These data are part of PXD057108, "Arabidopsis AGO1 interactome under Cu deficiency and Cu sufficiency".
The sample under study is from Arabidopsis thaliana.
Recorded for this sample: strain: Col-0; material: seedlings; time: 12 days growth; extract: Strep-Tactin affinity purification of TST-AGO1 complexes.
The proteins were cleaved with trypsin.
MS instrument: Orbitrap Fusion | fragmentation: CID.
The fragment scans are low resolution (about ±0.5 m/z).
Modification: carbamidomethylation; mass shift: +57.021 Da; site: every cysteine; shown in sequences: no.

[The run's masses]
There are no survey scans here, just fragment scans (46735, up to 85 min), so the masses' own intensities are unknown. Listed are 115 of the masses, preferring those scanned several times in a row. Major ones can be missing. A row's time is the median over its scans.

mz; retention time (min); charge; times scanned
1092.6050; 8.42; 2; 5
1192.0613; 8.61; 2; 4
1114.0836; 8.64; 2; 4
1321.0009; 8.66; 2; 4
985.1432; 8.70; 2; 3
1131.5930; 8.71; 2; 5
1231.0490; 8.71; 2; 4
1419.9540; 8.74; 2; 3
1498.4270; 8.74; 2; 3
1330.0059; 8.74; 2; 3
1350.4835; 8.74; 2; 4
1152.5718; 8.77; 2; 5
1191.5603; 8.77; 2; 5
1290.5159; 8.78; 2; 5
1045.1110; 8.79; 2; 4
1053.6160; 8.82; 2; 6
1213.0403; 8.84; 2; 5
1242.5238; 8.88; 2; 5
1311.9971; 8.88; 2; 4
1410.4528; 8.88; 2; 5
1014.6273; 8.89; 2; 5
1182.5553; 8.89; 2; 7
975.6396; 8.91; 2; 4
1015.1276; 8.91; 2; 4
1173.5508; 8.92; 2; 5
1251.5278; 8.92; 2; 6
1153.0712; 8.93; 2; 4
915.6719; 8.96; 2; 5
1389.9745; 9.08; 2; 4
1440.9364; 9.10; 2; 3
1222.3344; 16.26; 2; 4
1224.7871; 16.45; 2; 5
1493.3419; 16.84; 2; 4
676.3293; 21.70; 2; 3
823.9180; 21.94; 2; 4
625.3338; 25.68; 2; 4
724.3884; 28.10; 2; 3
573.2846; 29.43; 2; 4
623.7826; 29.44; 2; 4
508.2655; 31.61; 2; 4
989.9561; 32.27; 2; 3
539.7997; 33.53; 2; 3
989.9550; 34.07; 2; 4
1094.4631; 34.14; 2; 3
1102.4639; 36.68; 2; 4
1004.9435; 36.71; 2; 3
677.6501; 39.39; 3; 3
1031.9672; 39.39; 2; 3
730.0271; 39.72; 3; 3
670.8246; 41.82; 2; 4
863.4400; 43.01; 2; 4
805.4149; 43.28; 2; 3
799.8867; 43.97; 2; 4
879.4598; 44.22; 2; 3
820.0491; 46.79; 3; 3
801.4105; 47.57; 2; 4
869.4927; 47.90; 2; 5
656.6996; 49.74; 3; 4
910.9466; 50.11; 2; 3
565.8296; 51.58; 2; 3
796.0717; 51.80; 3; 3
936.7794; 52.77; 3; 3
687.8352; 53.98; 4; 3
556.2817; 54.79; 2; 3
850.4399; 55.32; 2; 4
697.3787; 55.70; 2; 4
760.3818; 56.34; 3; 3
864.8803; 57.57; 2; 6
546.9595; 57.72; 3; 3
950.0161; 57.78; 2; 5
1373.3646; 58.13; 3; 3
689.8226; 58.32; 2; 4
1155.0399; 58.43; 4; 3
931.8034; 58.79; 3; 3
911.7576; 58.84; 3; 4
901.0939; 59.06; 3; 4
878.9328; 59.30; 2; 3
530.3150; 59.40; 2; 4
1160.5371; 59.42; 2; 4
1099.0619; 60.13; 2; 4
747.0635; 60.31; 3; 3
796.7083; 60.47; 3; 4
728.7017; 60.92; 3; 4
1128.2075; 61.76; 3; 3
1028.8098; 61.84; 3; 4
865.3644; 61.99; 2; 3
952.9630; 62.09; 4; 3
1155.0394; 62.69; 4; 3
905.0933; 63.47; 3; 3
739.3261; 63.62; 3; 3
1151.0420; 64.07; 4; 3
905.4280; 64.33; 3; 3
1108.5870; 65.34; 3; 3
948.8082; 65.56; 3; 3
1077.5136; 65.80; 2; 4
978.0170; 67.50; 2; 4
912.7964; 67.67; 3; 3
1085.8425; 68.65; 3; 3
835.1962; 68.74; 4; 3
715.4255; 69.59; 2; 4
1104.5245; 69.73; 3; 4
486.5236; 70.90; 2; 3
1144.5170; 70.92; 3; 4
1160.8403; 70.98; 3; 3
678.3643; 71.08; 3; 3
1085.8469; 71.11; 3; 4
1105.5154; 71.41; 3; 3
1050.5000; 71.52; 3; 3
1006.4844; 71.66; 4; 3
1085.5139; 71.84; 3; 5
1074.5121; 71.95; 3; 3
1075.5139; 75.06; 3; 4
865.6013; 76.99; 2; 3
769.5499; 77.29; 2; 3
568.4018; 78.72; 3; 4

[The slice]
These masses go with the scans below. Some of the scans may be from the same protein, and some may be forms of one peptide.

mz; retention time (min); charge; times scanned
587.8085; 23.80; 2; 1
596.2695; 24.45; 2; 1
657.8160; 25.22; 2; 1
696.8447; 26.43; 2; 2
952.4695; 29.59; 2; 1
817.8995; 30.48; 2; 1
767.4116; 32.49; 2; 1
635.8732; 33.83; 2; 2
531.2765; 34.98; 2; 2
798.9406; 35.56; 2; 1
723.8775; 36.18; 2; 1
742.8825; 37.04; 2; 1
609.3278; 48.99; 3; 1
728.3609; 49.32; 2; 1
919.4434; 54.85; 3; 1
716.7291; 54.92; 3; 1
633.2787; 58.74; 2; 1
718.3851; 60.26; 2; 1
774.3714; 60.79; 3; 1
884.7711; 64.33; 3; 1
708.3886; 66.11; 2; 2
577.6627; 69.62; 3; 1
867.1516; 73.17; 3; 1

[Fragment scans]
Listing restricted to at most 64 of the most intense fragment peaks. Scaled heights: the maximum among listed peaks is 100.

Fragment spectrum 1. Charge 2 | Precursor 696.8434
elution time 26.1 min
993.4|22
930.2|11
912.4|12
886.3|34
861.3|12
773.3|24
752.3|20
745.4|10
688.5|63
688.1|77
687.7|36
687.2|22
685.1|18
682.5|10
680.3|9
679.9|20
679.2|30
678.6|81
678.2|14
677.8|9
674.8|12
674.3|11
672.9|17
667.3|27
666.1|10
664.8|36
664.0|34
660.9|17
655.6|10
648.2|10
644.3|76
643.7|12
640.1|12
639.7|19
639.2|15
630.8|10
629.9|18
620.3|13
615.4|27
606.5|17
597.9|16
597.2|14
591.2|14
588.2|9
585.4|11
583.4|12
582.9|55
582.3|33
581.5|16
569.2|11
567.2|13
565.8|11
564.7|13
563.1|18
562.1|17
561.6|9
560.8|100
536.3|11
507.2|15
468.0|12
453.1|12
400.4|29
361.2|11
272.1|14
Annotation:
272.1: y2
361.2: b3-H2O
400.4: y3
507.2: b4
615.4: y10++
620.3: b5
644.3: y5
688.1: precursor-H2O++
773.3: y6
861.3: b7-NH3
886.3: y7
993.4: b8
Best match: YSQQLEEDKPR
Posterior probability: 0.99
Runners-up: none close
From: Alpha-mannosidase 2 (GMII, Q9LFR0)

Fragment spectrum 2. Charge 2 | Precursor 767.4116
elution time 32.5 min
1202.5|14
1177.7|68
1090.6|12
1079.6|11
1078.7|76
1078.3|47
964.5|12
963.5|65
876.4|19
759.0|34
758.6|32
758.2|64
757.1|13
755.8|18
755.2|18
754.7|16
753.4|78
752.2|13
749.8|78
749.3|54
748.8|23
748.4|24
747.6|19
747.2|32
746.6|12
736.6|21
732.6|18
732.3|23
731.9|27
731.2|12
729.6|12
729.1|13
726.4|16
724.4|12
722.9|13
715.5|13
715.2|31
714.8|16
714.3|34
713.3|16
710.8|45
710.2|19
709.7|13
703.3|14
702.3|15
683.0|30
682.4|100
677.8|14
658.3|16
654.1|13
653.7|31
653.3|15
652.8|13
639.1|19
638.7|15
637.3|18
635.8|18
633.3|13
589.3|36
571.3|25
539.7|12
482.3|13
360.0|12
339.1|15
Annotation:
339.1: b4-H2O
482.3: y10++
571.3: b6
589.3: y12++
639.1: y13++
658.3: b7
682.4: y14++
702.3: y7
731.9: y15++
758.2: precursor-H2O++
876.4: y9
963.5: y10
964.5: y10 13C
1078.7: y11
1079.6: y11 13C
1177.7: y12
1202.5: b12
Best match: AVSVVDSSSEKLGGAK
Posterior probability: 0.99
Runners-up: none close
From: Molybdopterin biosynthesis protein CNX1 (CNX1, Q39054)

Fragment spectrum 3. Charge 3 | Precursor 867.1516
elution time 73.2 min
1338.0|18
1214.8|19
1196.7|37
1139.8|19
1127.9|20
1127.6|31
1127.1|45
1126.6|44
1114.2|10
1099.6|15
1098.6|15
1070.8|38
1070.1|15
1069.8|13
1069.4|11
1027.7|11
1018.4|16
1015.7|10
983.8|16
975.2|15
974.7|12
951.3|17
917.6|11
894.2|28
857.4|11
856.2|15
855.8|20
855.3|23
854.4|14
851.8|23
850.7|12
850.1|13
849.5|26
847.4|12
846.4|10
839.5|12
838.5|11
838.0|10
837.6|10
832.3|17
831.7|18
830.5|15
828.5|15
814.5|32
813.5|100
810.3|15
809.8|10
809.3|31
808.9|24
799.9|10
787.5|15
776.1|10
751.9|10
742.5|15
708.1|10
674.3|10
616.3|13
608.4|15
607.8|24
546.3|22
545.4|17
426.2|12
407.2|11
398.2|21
Annotation:
546.3: y5
674.3: b6
742.5: b14-H2O++
751.9: b14++
787.5: b7
809.3: b15++
813.5: y8
814.5: y8 13C
849.5: y17++
894.2: b17++
1015.7: b9
1027.7: b20++
1098.6: y11
1126.6: b10-NH3
Best match: VAKDFLLDLQSGTLDLGPAVTALNK
Posterior probability: 0.90
Runners-up: none close
From: Serrate RNA effector molecule (SE, Q9ZVD0)

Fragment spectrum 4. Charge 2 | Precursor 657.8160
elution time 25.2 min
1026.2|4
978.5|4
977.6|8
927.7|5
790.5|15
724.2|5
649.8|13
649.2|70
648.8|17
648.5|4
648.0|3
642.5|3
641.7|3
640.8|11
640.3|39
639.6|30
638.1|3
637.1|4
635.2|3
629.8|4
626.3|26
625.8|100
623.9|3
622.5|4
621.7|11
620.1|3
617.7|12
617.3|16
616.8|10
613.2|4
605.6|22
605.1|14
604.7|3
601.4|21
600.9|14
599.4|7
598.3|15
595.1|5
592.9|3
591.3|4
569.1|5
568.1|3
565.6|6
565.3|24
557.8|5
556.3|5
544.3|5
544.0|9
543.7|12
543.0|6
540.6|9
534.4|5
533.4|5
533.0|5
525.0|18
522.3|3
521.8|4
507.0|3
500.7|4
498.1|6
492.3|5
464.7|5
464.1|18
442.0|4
Annotation:
492.3: y4
525.0: b5
565.3: y10++
591.3: y5
600.9: y11++
635.2: b6-H2O
649.2: precursor-H2O++
724.2: b7
790.5: y7
Best match: NASDHQAVM(ox)GLR
Posterior probability: 0.99
Runners-up: none close
From: Eukaryotic translation initiation factor NCBP (NCBP, Q9FK59)

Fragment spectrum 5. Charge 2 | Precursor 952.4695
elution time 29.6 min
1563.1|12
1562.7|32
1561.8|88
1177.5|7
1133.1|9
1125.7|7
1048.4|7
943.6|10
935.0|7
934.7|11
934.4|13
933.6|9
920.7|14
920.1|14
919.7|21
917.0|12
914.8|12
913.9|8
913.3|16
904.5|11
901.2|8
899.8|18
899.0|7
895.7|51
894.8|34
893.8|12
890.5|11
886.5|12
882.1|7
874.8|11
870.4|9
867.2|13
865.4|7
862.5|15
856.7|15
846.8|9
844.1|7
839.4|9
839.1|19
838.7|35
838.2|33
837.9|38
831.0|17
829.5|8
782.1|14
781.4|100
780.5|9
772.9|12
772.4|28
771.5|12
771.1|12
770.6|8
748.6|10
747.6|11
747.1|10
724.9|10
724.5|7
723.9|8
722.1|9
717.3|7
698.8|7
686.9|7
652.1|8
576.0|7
Annotation:
747.6: y7
781.4: y15++
831.0: y16++
856.7: b9
862.5: y8
917.0: y18++
919.7: y9
943.6: precursor-H2O++
1177.5: y11
1561.8: y15
1562.7: y15 13C
Best match: ATAVPESAEEGDNSGKLTK
Posterior probability: 0.99
Runners-up: none close
From: Phosphoenolpyruvate/phosphate translocator 1, chloroplastic (PPT1, Q8RXN3)

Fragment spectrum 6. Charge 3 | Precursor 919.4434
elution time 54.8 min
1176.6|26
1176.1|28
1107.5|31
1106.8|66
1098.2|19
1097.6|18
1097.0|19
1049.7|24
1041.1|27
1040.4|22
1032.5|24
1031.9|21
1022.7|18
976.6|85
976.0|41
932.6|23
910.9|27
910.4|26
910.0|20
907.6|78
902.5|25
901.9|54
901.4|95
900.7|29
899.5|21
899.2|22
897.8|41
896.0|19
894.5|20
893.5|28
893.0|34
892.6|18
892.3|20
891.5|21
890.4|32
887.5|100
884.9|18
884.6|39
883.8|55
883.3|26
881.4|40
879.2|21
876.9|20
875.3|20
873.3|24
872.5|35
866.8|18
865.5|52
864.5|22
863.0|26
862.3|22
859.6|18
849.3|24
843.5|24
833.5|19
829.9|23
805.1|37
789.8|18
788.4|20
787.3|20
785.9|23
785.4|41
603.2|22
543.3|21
Annotation:
603.2: y6
787.3: b8-H2O
865.5: y8
883.8: y16++
932.6: y17++
976.0: y18++
1176.1: y22++
Best match: AGEM(ox)GTLESPDDESIKTLYVGGLNSR via the M+1 peak
Posterior probability: 0.90
Runners-up: none close
From: Zinc finger CCCH domain-containing protein 4 (At1g07360, Q9LNV5)

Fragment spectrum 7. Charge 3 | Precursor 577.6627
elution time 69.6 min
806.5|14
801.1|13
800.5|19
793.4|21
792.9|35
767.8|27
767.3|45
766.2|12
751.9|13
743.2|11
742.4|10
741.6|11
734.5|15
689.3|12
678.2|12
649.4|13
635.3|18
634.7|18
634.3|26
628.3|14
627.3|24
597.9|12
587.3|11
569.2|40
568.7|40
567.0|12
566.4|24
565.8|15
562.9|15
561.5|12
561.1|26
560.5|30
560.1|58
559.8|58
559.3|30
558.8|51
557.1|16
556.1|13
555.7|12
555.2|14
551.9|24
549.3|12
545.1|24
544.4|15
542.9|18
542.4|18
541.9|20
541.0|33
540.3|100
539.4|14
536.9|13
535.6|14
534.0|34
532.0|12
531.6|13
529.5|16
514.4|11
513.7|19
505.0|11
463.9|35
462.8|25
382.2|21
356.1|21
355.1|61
Annotation:
540.3: b12-H2O++
549.3: b12++
627.3: b14++
634.3: y6
792.9: b17++
806.5: y8
Best match: IGASEIGLLATAGVTMVK
Posterior probability: 0.60
Runners-up: anything else (0.40)
From: Molybdopterin biosynthesis protein CNX1 (CNX1, Q39054), if the peptide is right

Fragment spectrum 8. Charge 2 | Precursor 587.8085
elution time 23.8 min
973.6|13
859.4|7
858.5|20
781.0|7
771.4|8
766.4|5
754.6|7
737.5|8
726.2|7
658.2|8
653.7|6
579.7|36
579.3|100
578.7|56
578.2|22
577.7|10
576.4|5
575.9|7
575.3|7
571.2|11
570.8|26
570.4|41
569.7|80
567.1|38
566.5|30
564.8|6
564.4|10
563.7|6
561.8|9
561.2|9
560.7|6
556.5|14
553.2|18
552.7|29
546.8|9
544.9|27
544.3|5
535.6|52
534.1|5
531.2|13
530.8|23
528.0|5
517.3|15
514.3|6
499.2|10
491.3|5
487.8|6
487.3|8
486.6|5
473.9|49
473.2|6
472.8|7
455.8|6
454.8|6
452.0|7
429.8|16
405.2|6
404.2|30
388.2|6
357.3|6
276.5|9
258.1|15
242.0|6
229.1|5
Annotation:
258.1: y2-H2O
404.2: y3
405.2: y3 13C
429.8: y7++
487.3: y8++
517.3: y4
530.8: y9++
578.7: precursor-H2O++
658.2: b6
771.4: b7
858.5: y7
859.4: y7 13C
973.6: y8
Best match: NSDNNLIKEK
Posterior probability: 0.99
Runners-up: none close
From: GDP-mannose 3,5-epimerase (At5g28840, Q93VR3)

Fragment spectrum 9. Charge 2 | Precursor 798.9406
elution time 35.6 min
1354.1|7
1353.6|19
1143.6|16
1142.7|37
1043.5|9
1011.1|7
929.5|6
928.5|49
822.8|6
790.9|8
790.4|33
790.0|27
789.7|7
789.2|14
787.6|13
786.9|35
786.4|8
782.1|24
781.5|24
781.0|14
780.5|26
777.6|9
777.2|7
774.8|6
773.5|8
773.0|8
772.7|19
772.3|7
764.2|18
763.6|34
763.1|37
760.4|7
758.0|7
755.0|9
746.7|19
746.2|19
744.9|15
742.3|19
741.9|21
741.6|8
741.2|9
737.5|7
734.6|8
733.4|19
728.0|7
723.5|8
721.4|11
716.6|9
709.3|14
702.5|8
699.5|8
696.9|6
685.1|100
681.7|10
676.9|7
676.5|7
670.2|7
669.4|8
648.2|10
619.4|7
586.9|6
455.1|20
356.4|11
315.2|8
Annotation:
315.2: y3
356.4: b3
455.1: b4
669.4: b6
685.1: y13++
709.3: b7-NH3
741.9: y14++
790.0: precursor-H2O++
928.5: y9
929.5: y9 13C
1043.5: y10
1142.7: y11
1143.6: y11 13C
1353.6: b13
Best match: NIQVVDGSNNLKAPK
Posterior probability: 0.99
Runners-up: none close
From: At1g55360 (At1g55360, Q9C8A7)

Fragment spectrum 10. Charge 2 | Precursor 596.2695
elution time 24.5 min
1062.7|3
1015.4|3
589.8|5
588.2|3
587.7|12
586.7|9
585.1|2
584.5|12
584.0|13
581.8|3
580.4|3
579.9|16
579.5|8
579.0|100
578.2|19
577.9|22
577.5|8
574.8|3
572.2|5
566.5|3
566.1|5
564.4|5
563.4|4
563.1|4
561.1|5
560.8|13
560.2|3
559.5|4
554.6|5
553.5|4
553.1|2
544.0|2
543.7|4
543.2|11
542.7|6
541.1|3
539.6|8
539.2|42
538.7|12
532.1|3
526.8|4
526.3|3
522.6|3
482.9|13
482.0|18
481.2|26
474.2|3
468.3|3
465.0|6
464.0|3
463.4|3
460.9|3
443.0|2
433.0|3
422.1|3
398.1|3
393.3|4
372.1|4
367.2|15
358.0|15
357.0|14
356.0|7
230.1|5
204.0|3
Annotation: none
Best match: no confident match

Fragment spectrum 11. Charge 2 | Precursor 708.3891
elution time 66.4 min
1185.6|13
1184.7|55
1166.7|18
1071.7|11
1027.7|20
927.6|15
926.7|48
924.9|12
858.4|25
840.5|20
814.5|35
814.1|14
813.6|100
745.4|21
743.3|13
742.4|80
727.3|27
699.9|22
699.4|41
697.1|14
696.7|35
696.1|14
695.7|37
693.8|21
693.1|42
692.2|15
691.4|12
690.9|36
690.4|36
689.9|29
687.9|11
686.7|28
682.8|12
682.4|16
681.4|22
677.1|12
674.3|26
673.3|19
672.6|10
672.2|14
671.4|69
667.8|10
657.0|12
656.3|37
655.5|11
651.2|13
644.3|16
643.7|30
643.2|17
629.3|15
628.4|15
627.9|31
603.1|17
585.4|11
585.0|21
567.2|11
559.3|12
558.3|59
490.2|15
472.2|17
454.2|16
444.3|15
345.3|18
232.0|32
Annotation:
232.0: y2
345.3: y3
444.3: y4
472.2: b5-H2O
490.2: b5
558.3: y5
559.3: y5 13C
585.4: b6-H2O
656.3: b7-H2O
671.4: y6
672.2: y6 13C
674.3: b7
699.4: precursor-H2O++
727.3: b8-H2O
742.4: y7
743.3: y7 13C
745.4: b8
813.6: y8
840.5: b9-H2O
858.4: b9
926.7: y9
927.6: y9 13C
1027.7: y10
1071.7: b11
1166.7: b12-H2O
1184.7: b12
1185.6: b12 13C
Best match: EGMATLAALNVLGR
Posterior probability: 0.99
Runners-up: none close
From: Glycerate dehydrogenase HPR, peroxisomal (HPR, Q9C9W5)

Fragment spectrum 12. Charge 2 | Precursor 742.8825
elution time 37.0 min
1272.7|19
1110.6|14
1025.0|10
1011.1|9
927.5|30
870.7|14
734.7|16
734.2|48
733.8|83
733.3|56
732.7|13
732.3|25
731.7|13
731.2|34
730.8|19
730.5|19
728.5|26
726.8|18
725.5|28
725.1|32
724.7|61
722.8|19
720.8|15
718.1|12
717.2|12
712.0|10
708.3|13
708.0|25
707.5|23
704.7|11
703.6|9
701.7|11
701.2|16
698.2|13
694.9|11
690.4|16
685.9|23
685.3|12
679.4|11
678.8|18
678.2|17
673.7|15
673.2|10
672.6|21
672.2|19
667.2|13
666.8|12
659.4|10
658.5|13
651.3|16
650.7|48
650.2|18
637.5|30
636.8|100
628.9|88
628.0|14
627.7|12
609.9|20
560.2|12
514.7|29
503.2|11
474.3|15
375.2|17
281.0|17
Annotation:
375.2: y3
474.3: y4
636.8: y11++
733.3: y6
733.8: precursor-H2O++
927.5: y8
1110.6: b10
1272.7: y11
Best match: LVSEEGHCVVSLR
Posterior probability: 0.99
Runners-up: none close
From: Translation initiation factor IF3-1, mitochondrial (IF3-1, Q6NLP2)

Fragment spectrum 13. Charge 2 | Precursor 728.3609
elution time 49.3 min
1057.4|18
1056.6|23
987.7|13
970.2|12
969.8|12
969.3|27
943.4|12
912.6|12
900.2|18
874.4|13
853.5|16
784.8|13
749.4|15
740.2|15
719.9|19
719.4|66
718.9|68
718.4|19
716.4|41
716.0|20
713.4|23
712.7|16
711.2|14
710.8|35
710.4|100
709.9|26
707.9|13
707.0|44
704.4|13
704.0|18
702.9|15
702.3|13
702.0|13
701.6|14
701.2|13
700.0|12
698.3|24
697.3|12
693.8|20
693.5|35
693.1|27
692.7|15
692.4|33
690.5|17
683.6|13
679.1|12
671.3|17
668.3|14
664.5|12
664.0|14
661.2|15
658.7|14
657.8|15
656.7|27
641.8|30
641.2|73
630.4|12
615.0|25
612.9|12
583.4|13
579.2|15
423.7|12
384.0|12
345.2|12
Annotation:
345.2: y3
579.2: y5
612.9: y12++
641.2: y13++
692.4: y6
707.0: b8
707.9: b8 13C
718.9: precursor-H2O++
749.4: y7
912.6: y8
969.3: y9
1056.6: y10
1057.4: y10 13C
Best match: SSGPASGYGIFSTPK
Posterior probability: 0.99
Runners-up: none close
From: Translation initiation factor IF3-1, mitochondrial (IF3-1, Q6NLP2)

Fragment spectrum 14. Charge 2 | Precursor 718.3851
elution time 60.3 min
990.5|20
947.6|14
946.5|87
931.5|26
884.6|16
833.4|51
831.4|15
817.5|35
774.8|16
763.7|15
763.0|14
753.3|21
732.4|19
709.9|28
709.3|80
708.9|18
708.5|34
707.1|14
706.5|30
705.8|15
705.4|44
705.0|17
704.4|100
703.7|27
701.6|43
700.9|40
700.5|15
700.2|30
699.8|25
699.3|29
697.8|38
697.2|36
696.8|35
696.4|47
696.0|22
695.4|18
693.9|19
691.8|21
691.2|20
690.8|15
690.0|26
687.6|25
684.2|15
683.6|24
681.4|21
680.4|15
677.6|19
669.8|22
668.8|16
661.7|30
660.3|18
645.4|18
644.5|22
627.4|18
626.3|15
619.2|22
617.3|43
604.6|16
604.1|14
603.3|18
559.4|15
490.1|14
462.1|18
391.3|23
Annotation:
391.3: y3 or b4
490.1: b5
603.3: b6
705.4: y6
709.3: precursor-H2O++
833.4: y7
946.5: y8
947.6: y8 13C
Best match: AFDGVLQSNIMLK
Posterior probability: 0.90
Runners-up: none close
From: RNI-like superfamily protein (EMB2004, Q93ZV8)

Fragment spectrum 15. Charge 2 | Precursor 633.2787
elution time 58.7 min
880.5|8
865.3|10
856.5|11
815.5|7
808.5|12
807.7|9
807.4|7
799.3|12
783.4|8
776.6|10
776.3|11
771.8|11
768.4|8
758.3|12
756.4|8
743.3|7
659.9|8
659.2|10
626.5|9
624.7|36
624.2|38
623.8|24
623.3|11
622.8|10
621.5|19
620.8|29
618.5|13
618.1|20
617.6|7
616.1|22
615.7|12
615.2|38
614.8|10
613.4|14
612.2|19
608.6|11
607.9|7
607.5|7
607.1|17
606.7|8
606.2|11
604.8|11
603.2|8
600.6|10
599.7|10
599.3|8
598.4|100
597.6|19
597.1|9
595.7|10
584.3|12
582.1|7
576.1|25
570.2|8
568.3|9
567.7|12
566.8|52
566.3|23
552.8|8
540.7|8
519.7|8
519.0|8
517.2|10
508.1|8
Annotation:
508.1: y4
624.2: precursor-H2O++
659.2: b6
758.3: b7
865.3: y7
Best match: (pyro)-QFAAEEVSDMR
Posterior probability: 0.90
Runners-up: none close
From: Phospholipase D beta 1 (PLDBETA1, P93733)

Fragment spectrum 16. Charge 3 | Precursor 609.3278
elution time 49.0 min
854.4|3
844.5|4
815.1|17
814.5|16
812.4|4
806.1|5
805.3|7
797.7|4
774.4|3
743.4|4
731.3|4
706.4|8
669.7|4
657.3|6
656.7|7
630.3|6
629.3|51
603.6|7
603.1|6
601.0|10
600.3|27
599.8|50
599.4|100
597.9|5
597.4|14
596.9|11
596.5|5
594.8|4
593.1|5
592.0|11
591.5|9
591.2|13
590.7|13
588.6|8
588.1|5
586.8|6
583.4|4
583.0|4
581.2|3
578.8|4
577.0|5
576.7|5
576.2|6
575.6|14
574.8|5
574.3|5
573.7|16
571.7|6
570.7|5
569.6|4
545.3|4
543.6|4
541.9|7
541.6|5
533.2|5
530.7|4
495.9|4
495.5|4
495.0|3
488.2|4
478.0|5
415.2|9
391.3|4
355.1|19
Annotation:
415.2: b4
599.4: y10++
629.3: b6
630.3: b6 13C
731.3: y6
814.5: y14++
844.5: y7
854.4: b8
Best match: TPSEVDPKQLQDLSIR
Posterior probability: 0.99
Runners-up: none close
From: Aspartate--tRNA ligase, chloroplastic/mitochondrial (At4g33760, F4JJT9)

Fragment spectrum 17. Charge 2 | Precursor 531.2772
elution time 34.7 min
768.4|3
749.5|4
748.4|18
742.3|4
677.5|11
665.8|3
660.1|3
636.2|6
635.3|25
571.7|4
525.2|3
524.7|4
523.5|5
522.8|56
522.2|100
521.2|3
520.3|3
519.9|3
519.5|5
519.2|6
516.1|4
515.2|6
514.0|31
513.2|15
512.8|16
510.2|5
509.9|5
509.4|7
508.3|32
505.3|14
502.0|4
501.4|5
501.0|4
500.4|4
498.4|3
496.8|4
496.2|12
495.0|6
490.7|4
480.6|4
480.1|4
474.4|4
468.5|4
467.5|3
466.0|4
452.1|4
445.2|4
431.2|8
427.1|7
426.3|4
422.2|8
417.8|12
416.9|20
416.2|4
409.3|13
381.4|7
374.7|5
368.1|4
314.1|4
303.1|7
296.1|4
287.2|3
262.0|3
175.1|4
Annotation:
175.1: y1
262.0: y2
296.1: b3-H2O
314.1: b3
409.3: b4-H2O
422.2: y3
427.1: b4
508.3: b5-H2O
509.4: b5-H2O 13C
519.2: y4-NH3
522.2: precursor-H2O++
635.3: y5
636.2: y5 13C
748.4: y6
749.5: y6 13C
Best match: EAILVNCSR
Posterior probability: 0.65
Runners-up: anything else (0.35)
From: Glycerate dehydrogenase HPR, peroxisomal (HPR, Q9C9W5), if the peptide is right

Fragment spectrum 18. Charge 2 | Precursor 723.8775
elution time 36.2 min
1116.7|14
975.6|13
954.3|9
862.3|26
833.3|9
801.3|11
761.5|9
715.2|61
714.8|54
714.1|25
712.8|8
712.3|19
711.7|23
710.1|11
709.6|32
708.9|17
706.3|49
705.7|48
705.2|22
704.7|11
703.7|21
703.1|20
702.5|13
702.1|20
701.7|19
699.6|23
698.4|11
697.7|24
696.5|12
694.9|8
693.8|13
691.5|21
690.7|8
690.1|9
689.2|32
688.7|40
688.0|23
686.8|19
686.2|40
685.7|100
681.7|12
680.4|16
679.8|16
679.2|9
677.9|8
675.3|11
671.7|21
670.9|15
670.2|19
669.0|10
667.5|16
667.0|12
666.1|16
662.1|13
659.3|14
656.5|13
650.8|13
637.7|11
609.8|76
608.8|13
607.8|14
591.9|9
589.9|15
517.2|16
Annotation:
517.2: y5
609.8: y11++
686.2: b6
715.2: precursor-H2O++
761.5: y7
801.3: b7
862.3: y8
975.6: y9
Best match: KTELLTDEADGVR
Posterior probability: 0.99
Runners-up: none close
From: Protein STRICTOSIDINE SYNTHASE-LIKE 4 (SSL4, Q9SD07)

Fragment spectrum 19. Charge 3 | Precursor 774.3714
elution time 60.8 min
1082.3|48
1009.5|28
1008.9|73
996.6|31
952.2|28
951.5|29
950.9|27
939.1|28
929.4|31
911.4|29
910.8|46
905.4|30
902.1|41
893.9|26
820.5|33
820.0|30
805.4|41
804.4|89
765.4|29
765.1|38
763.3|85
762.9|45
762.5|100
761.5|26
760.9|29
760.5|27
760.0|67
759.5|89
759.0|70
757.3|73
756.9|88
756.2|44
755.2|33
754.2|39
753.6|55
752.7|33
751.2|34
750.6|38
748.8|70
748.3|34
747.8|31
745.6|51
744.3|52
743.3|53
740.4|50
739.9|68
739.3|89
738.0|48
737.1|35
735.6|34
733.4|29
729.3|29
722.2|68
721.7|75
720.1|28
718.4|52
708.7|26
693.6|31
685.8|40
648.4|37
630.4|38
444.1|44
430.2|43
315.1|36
Annotation:
430.2: y4
630.4: y6
685.8: b13++
759.5: b14++
804.4: y8
805.4: y8 13C
820.0: y16++
893.9: y17++
950.9: y18++
951.5: y9
1008.9: y19++
1009.5: b10-H2O
1082.3: y20++
Best match: ASFDDFSSGLKQSFSSSLPDAK
Posterior probability: 0.90
Runners-up: none close
From: hypothetical protein (AT9943_LOCUS14067, A0A7G2ESL0)

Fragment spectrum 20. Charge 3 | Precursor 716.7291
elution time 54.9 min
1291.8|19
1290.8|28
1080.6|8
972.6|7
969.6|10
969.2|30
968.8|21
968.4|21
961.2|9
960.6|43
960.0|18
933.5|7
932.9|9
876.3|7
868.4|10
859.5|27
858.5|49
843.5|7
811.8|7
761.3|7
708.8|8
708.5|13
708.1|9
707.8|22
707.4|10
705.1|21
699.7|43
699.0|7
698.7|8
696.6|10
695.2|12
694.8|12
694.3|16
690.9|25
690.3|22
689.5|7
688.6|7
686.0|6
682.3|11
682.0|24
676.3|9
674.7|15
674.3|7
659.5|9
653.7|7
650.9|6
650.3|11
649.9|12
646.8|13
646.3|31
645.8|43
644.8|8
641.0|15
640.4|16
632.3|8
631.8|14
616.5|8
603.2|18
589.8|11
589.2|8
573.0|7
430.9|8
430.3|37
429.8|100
Annotation:
429.8: y8++
589.8: b11++
641.0: y12++
645.8: b12++
694.3: b13++
761.3: y7
858.5: y8
859.5: y8 13C
868.4: b8 or y16++
932.9: y17++
968.8: y18++
1080.6: b10
1290.8: b12
1291.8: b12 13C
Best match: VLAEDIRAPDPLPPYPASVK
Posterior probability: 0.90
Runners-up: none close
From: Molybdopterin biosynthesis protein CNX1 (CNX1, Q39054)

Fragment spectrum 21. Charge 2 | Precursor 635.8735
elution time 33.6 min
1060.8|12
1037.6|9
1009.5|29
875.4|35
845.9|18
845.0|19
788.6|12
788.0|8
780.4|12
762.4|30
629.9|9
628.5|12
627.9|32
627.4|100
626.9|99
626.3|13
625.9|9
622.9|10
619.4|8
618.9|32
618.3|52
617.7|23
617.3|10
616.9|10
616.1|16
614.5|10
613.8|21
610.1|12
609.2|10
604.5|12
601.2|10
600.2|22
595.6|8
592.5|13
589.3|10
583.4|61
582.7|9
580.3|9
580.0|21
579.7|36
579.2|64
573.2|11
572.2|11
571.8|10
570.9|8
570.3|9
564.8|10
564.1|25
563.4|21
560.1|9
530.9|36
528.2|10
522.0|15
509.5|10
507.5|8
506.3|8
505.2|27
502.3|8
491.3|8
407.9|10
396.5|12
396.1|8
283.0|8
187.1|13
Annotation:
396.1: b4
491.3: b5-H2O
502.3: y9++
509.5: b5
530.9: y10++
579.2: y11++
626.9: precursor-H2O++
762.4: y7
875.4: y8
1037.6: b10
1060.8: y10
Best match: LPGKIEGQLTSK
Posterior probability: 0.99
Runners-up: none close
From: Phospholipase D beta 1 (PLDBETA1, P93733)

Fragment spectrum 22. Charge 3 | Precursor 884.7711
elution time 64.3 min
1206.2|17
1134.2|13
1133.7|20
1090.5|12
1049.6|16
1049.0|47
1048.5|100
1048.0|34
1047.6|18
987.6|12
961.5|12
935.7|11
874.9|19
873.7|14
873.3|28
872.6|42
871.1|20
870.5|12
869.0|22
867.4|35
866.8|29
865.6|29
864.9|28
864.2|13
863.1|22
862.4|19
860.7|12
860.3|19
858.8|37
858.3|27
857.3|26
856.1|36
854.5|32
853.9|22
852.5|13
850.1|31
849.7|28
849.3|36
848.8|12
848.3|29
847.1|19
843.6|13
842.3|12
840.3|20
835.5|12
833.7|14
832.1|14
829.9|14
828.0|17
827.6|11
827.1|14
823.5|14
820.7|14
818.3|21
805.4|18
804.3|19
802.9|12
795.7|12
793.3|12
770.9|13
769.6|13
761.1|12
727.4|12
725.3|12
Annotation: none
Best match: none found

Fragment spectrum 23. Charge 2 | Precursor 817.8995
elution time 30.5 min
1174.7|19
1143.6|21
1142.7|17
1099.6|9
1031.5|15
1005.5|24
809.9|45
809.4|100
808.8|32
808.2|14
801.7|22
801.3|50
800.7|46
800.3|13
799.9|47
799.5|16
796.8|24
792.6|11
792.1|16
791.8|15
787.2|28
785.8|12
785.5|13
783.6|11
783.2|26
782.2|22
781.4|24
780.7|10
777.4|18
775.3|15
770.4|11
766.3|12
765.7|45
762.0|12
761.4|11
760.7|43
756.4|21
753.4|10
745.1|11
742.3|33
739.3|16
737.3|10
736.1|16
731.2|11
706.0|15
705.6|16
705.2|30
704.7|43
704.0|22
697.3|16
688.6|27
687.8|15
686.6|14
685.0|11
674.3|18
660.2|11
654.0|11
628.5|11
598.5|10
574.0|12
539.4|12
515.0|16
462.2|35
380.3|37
Annotation:
380.3: b3
462.2: y4
628.5: y12++
753.4: y14++
801.3: b7
809.4: precursor-H2O++
1005.5: y10
1142.7: y11
Best match: ELHLHGNSIGDEGTR
Posterior probability: 0.99
Runners-up: none close
From: RNI-like superfamily protein (EMB2004, Q93ZV8)

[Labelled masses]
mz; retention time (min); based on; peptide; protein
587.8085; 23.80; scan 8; NSDNNLIKEK; At5g28840
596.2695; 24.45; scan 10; unlabelled; -
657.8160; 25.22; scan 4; NASDHQAVM(ox)GLR; NCBP
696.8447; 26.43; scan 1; YSQQLEEDKPR; GMII
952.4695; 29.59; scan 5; ATAVPESAEEGDNSGKLTK; PPT1
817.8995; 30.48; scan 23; ELHLHGNSIGDEGTR; RNI-like superfamily protein (Q93ZV8)
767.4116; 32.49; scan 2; AVSVVDSSSEKLGGAK; CNX1
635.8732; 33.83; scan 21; LPGKIEGQLTSK; PLDBETA1
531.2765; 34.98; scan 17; EAILVNCSR (uncertain); HPR, if the peptide is right
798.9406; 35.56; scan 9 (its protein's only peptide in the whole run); NIQVVDGSNNLKAPK; At1g55360 (Q9C8A7) (rests on one peptide)
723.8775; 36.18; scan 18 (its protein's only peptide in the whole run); KTELLTDEADGVR; SSL4 (rests on one peptide)
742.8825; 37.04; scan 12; LVSEEGHCVVSLR; IF3-1
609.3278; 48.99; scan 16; TPSEVDPKQLQDLSIR; At4g33760
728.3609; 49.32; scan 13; SSGPASGYGIFSTPK; IF3-1
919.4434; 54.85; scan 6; AGEM(ox)GTLESPDDESIKTLYVGGLNSR via the M+1 peak; At1g07360
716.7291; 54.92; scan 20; VLAEDIRAPDPLPPYPASVK; CNX1
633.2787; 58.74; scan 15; (pyro)-QFAAEEVSDMR; PLDBETA1
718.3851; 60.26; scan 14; AFDGVLQSNIMLK; RNI-like superfamily protein (Q93ZV8)
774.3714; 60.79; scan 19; ASFDDFSSGLKQSFSSSLPDAK; hypothetical protein (A0A7G2ESL0)
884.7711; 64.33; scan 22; unlabelled; -
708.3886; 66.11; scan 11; EGMATLAALNVLGR; HPR
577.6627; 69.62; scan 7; IGASEIGLLATAGVTMVK (uncertain); CNX1, if the peptide is right
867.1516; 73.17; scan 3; VAKDFLLDLQSGTLDLGPAVTALNK; SE

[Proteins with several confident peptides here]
- Scans 2 and 20: 2 peptides of Molybdopterin biosynthesis protein CNX1 (CNX1, Q39054). These scans cover residues 47-66 and 491-506 of its 670 residues. Scan 7 may belong here too.
- Scans 12 and 13: 2 peptides of Translation initiation factor IF3-1, mitochondrial (IF3-1, Q6NLP2). These scans cover residues 97-109 and 504-518 of its 520 residues.
- Scans 14 and 23: 2 peptides of RNI-like superfamily protein (EMB2004, Q93ZV8). These scans cover residues 217-229 and 342-356 of its 605 residues.
- Scans 15 and 21: 2 peptides of Phospholipase D beta 1 (PLDBETA1, P93733). These scans cover residues 302-313 and 1028-1038 of its 1083 residues.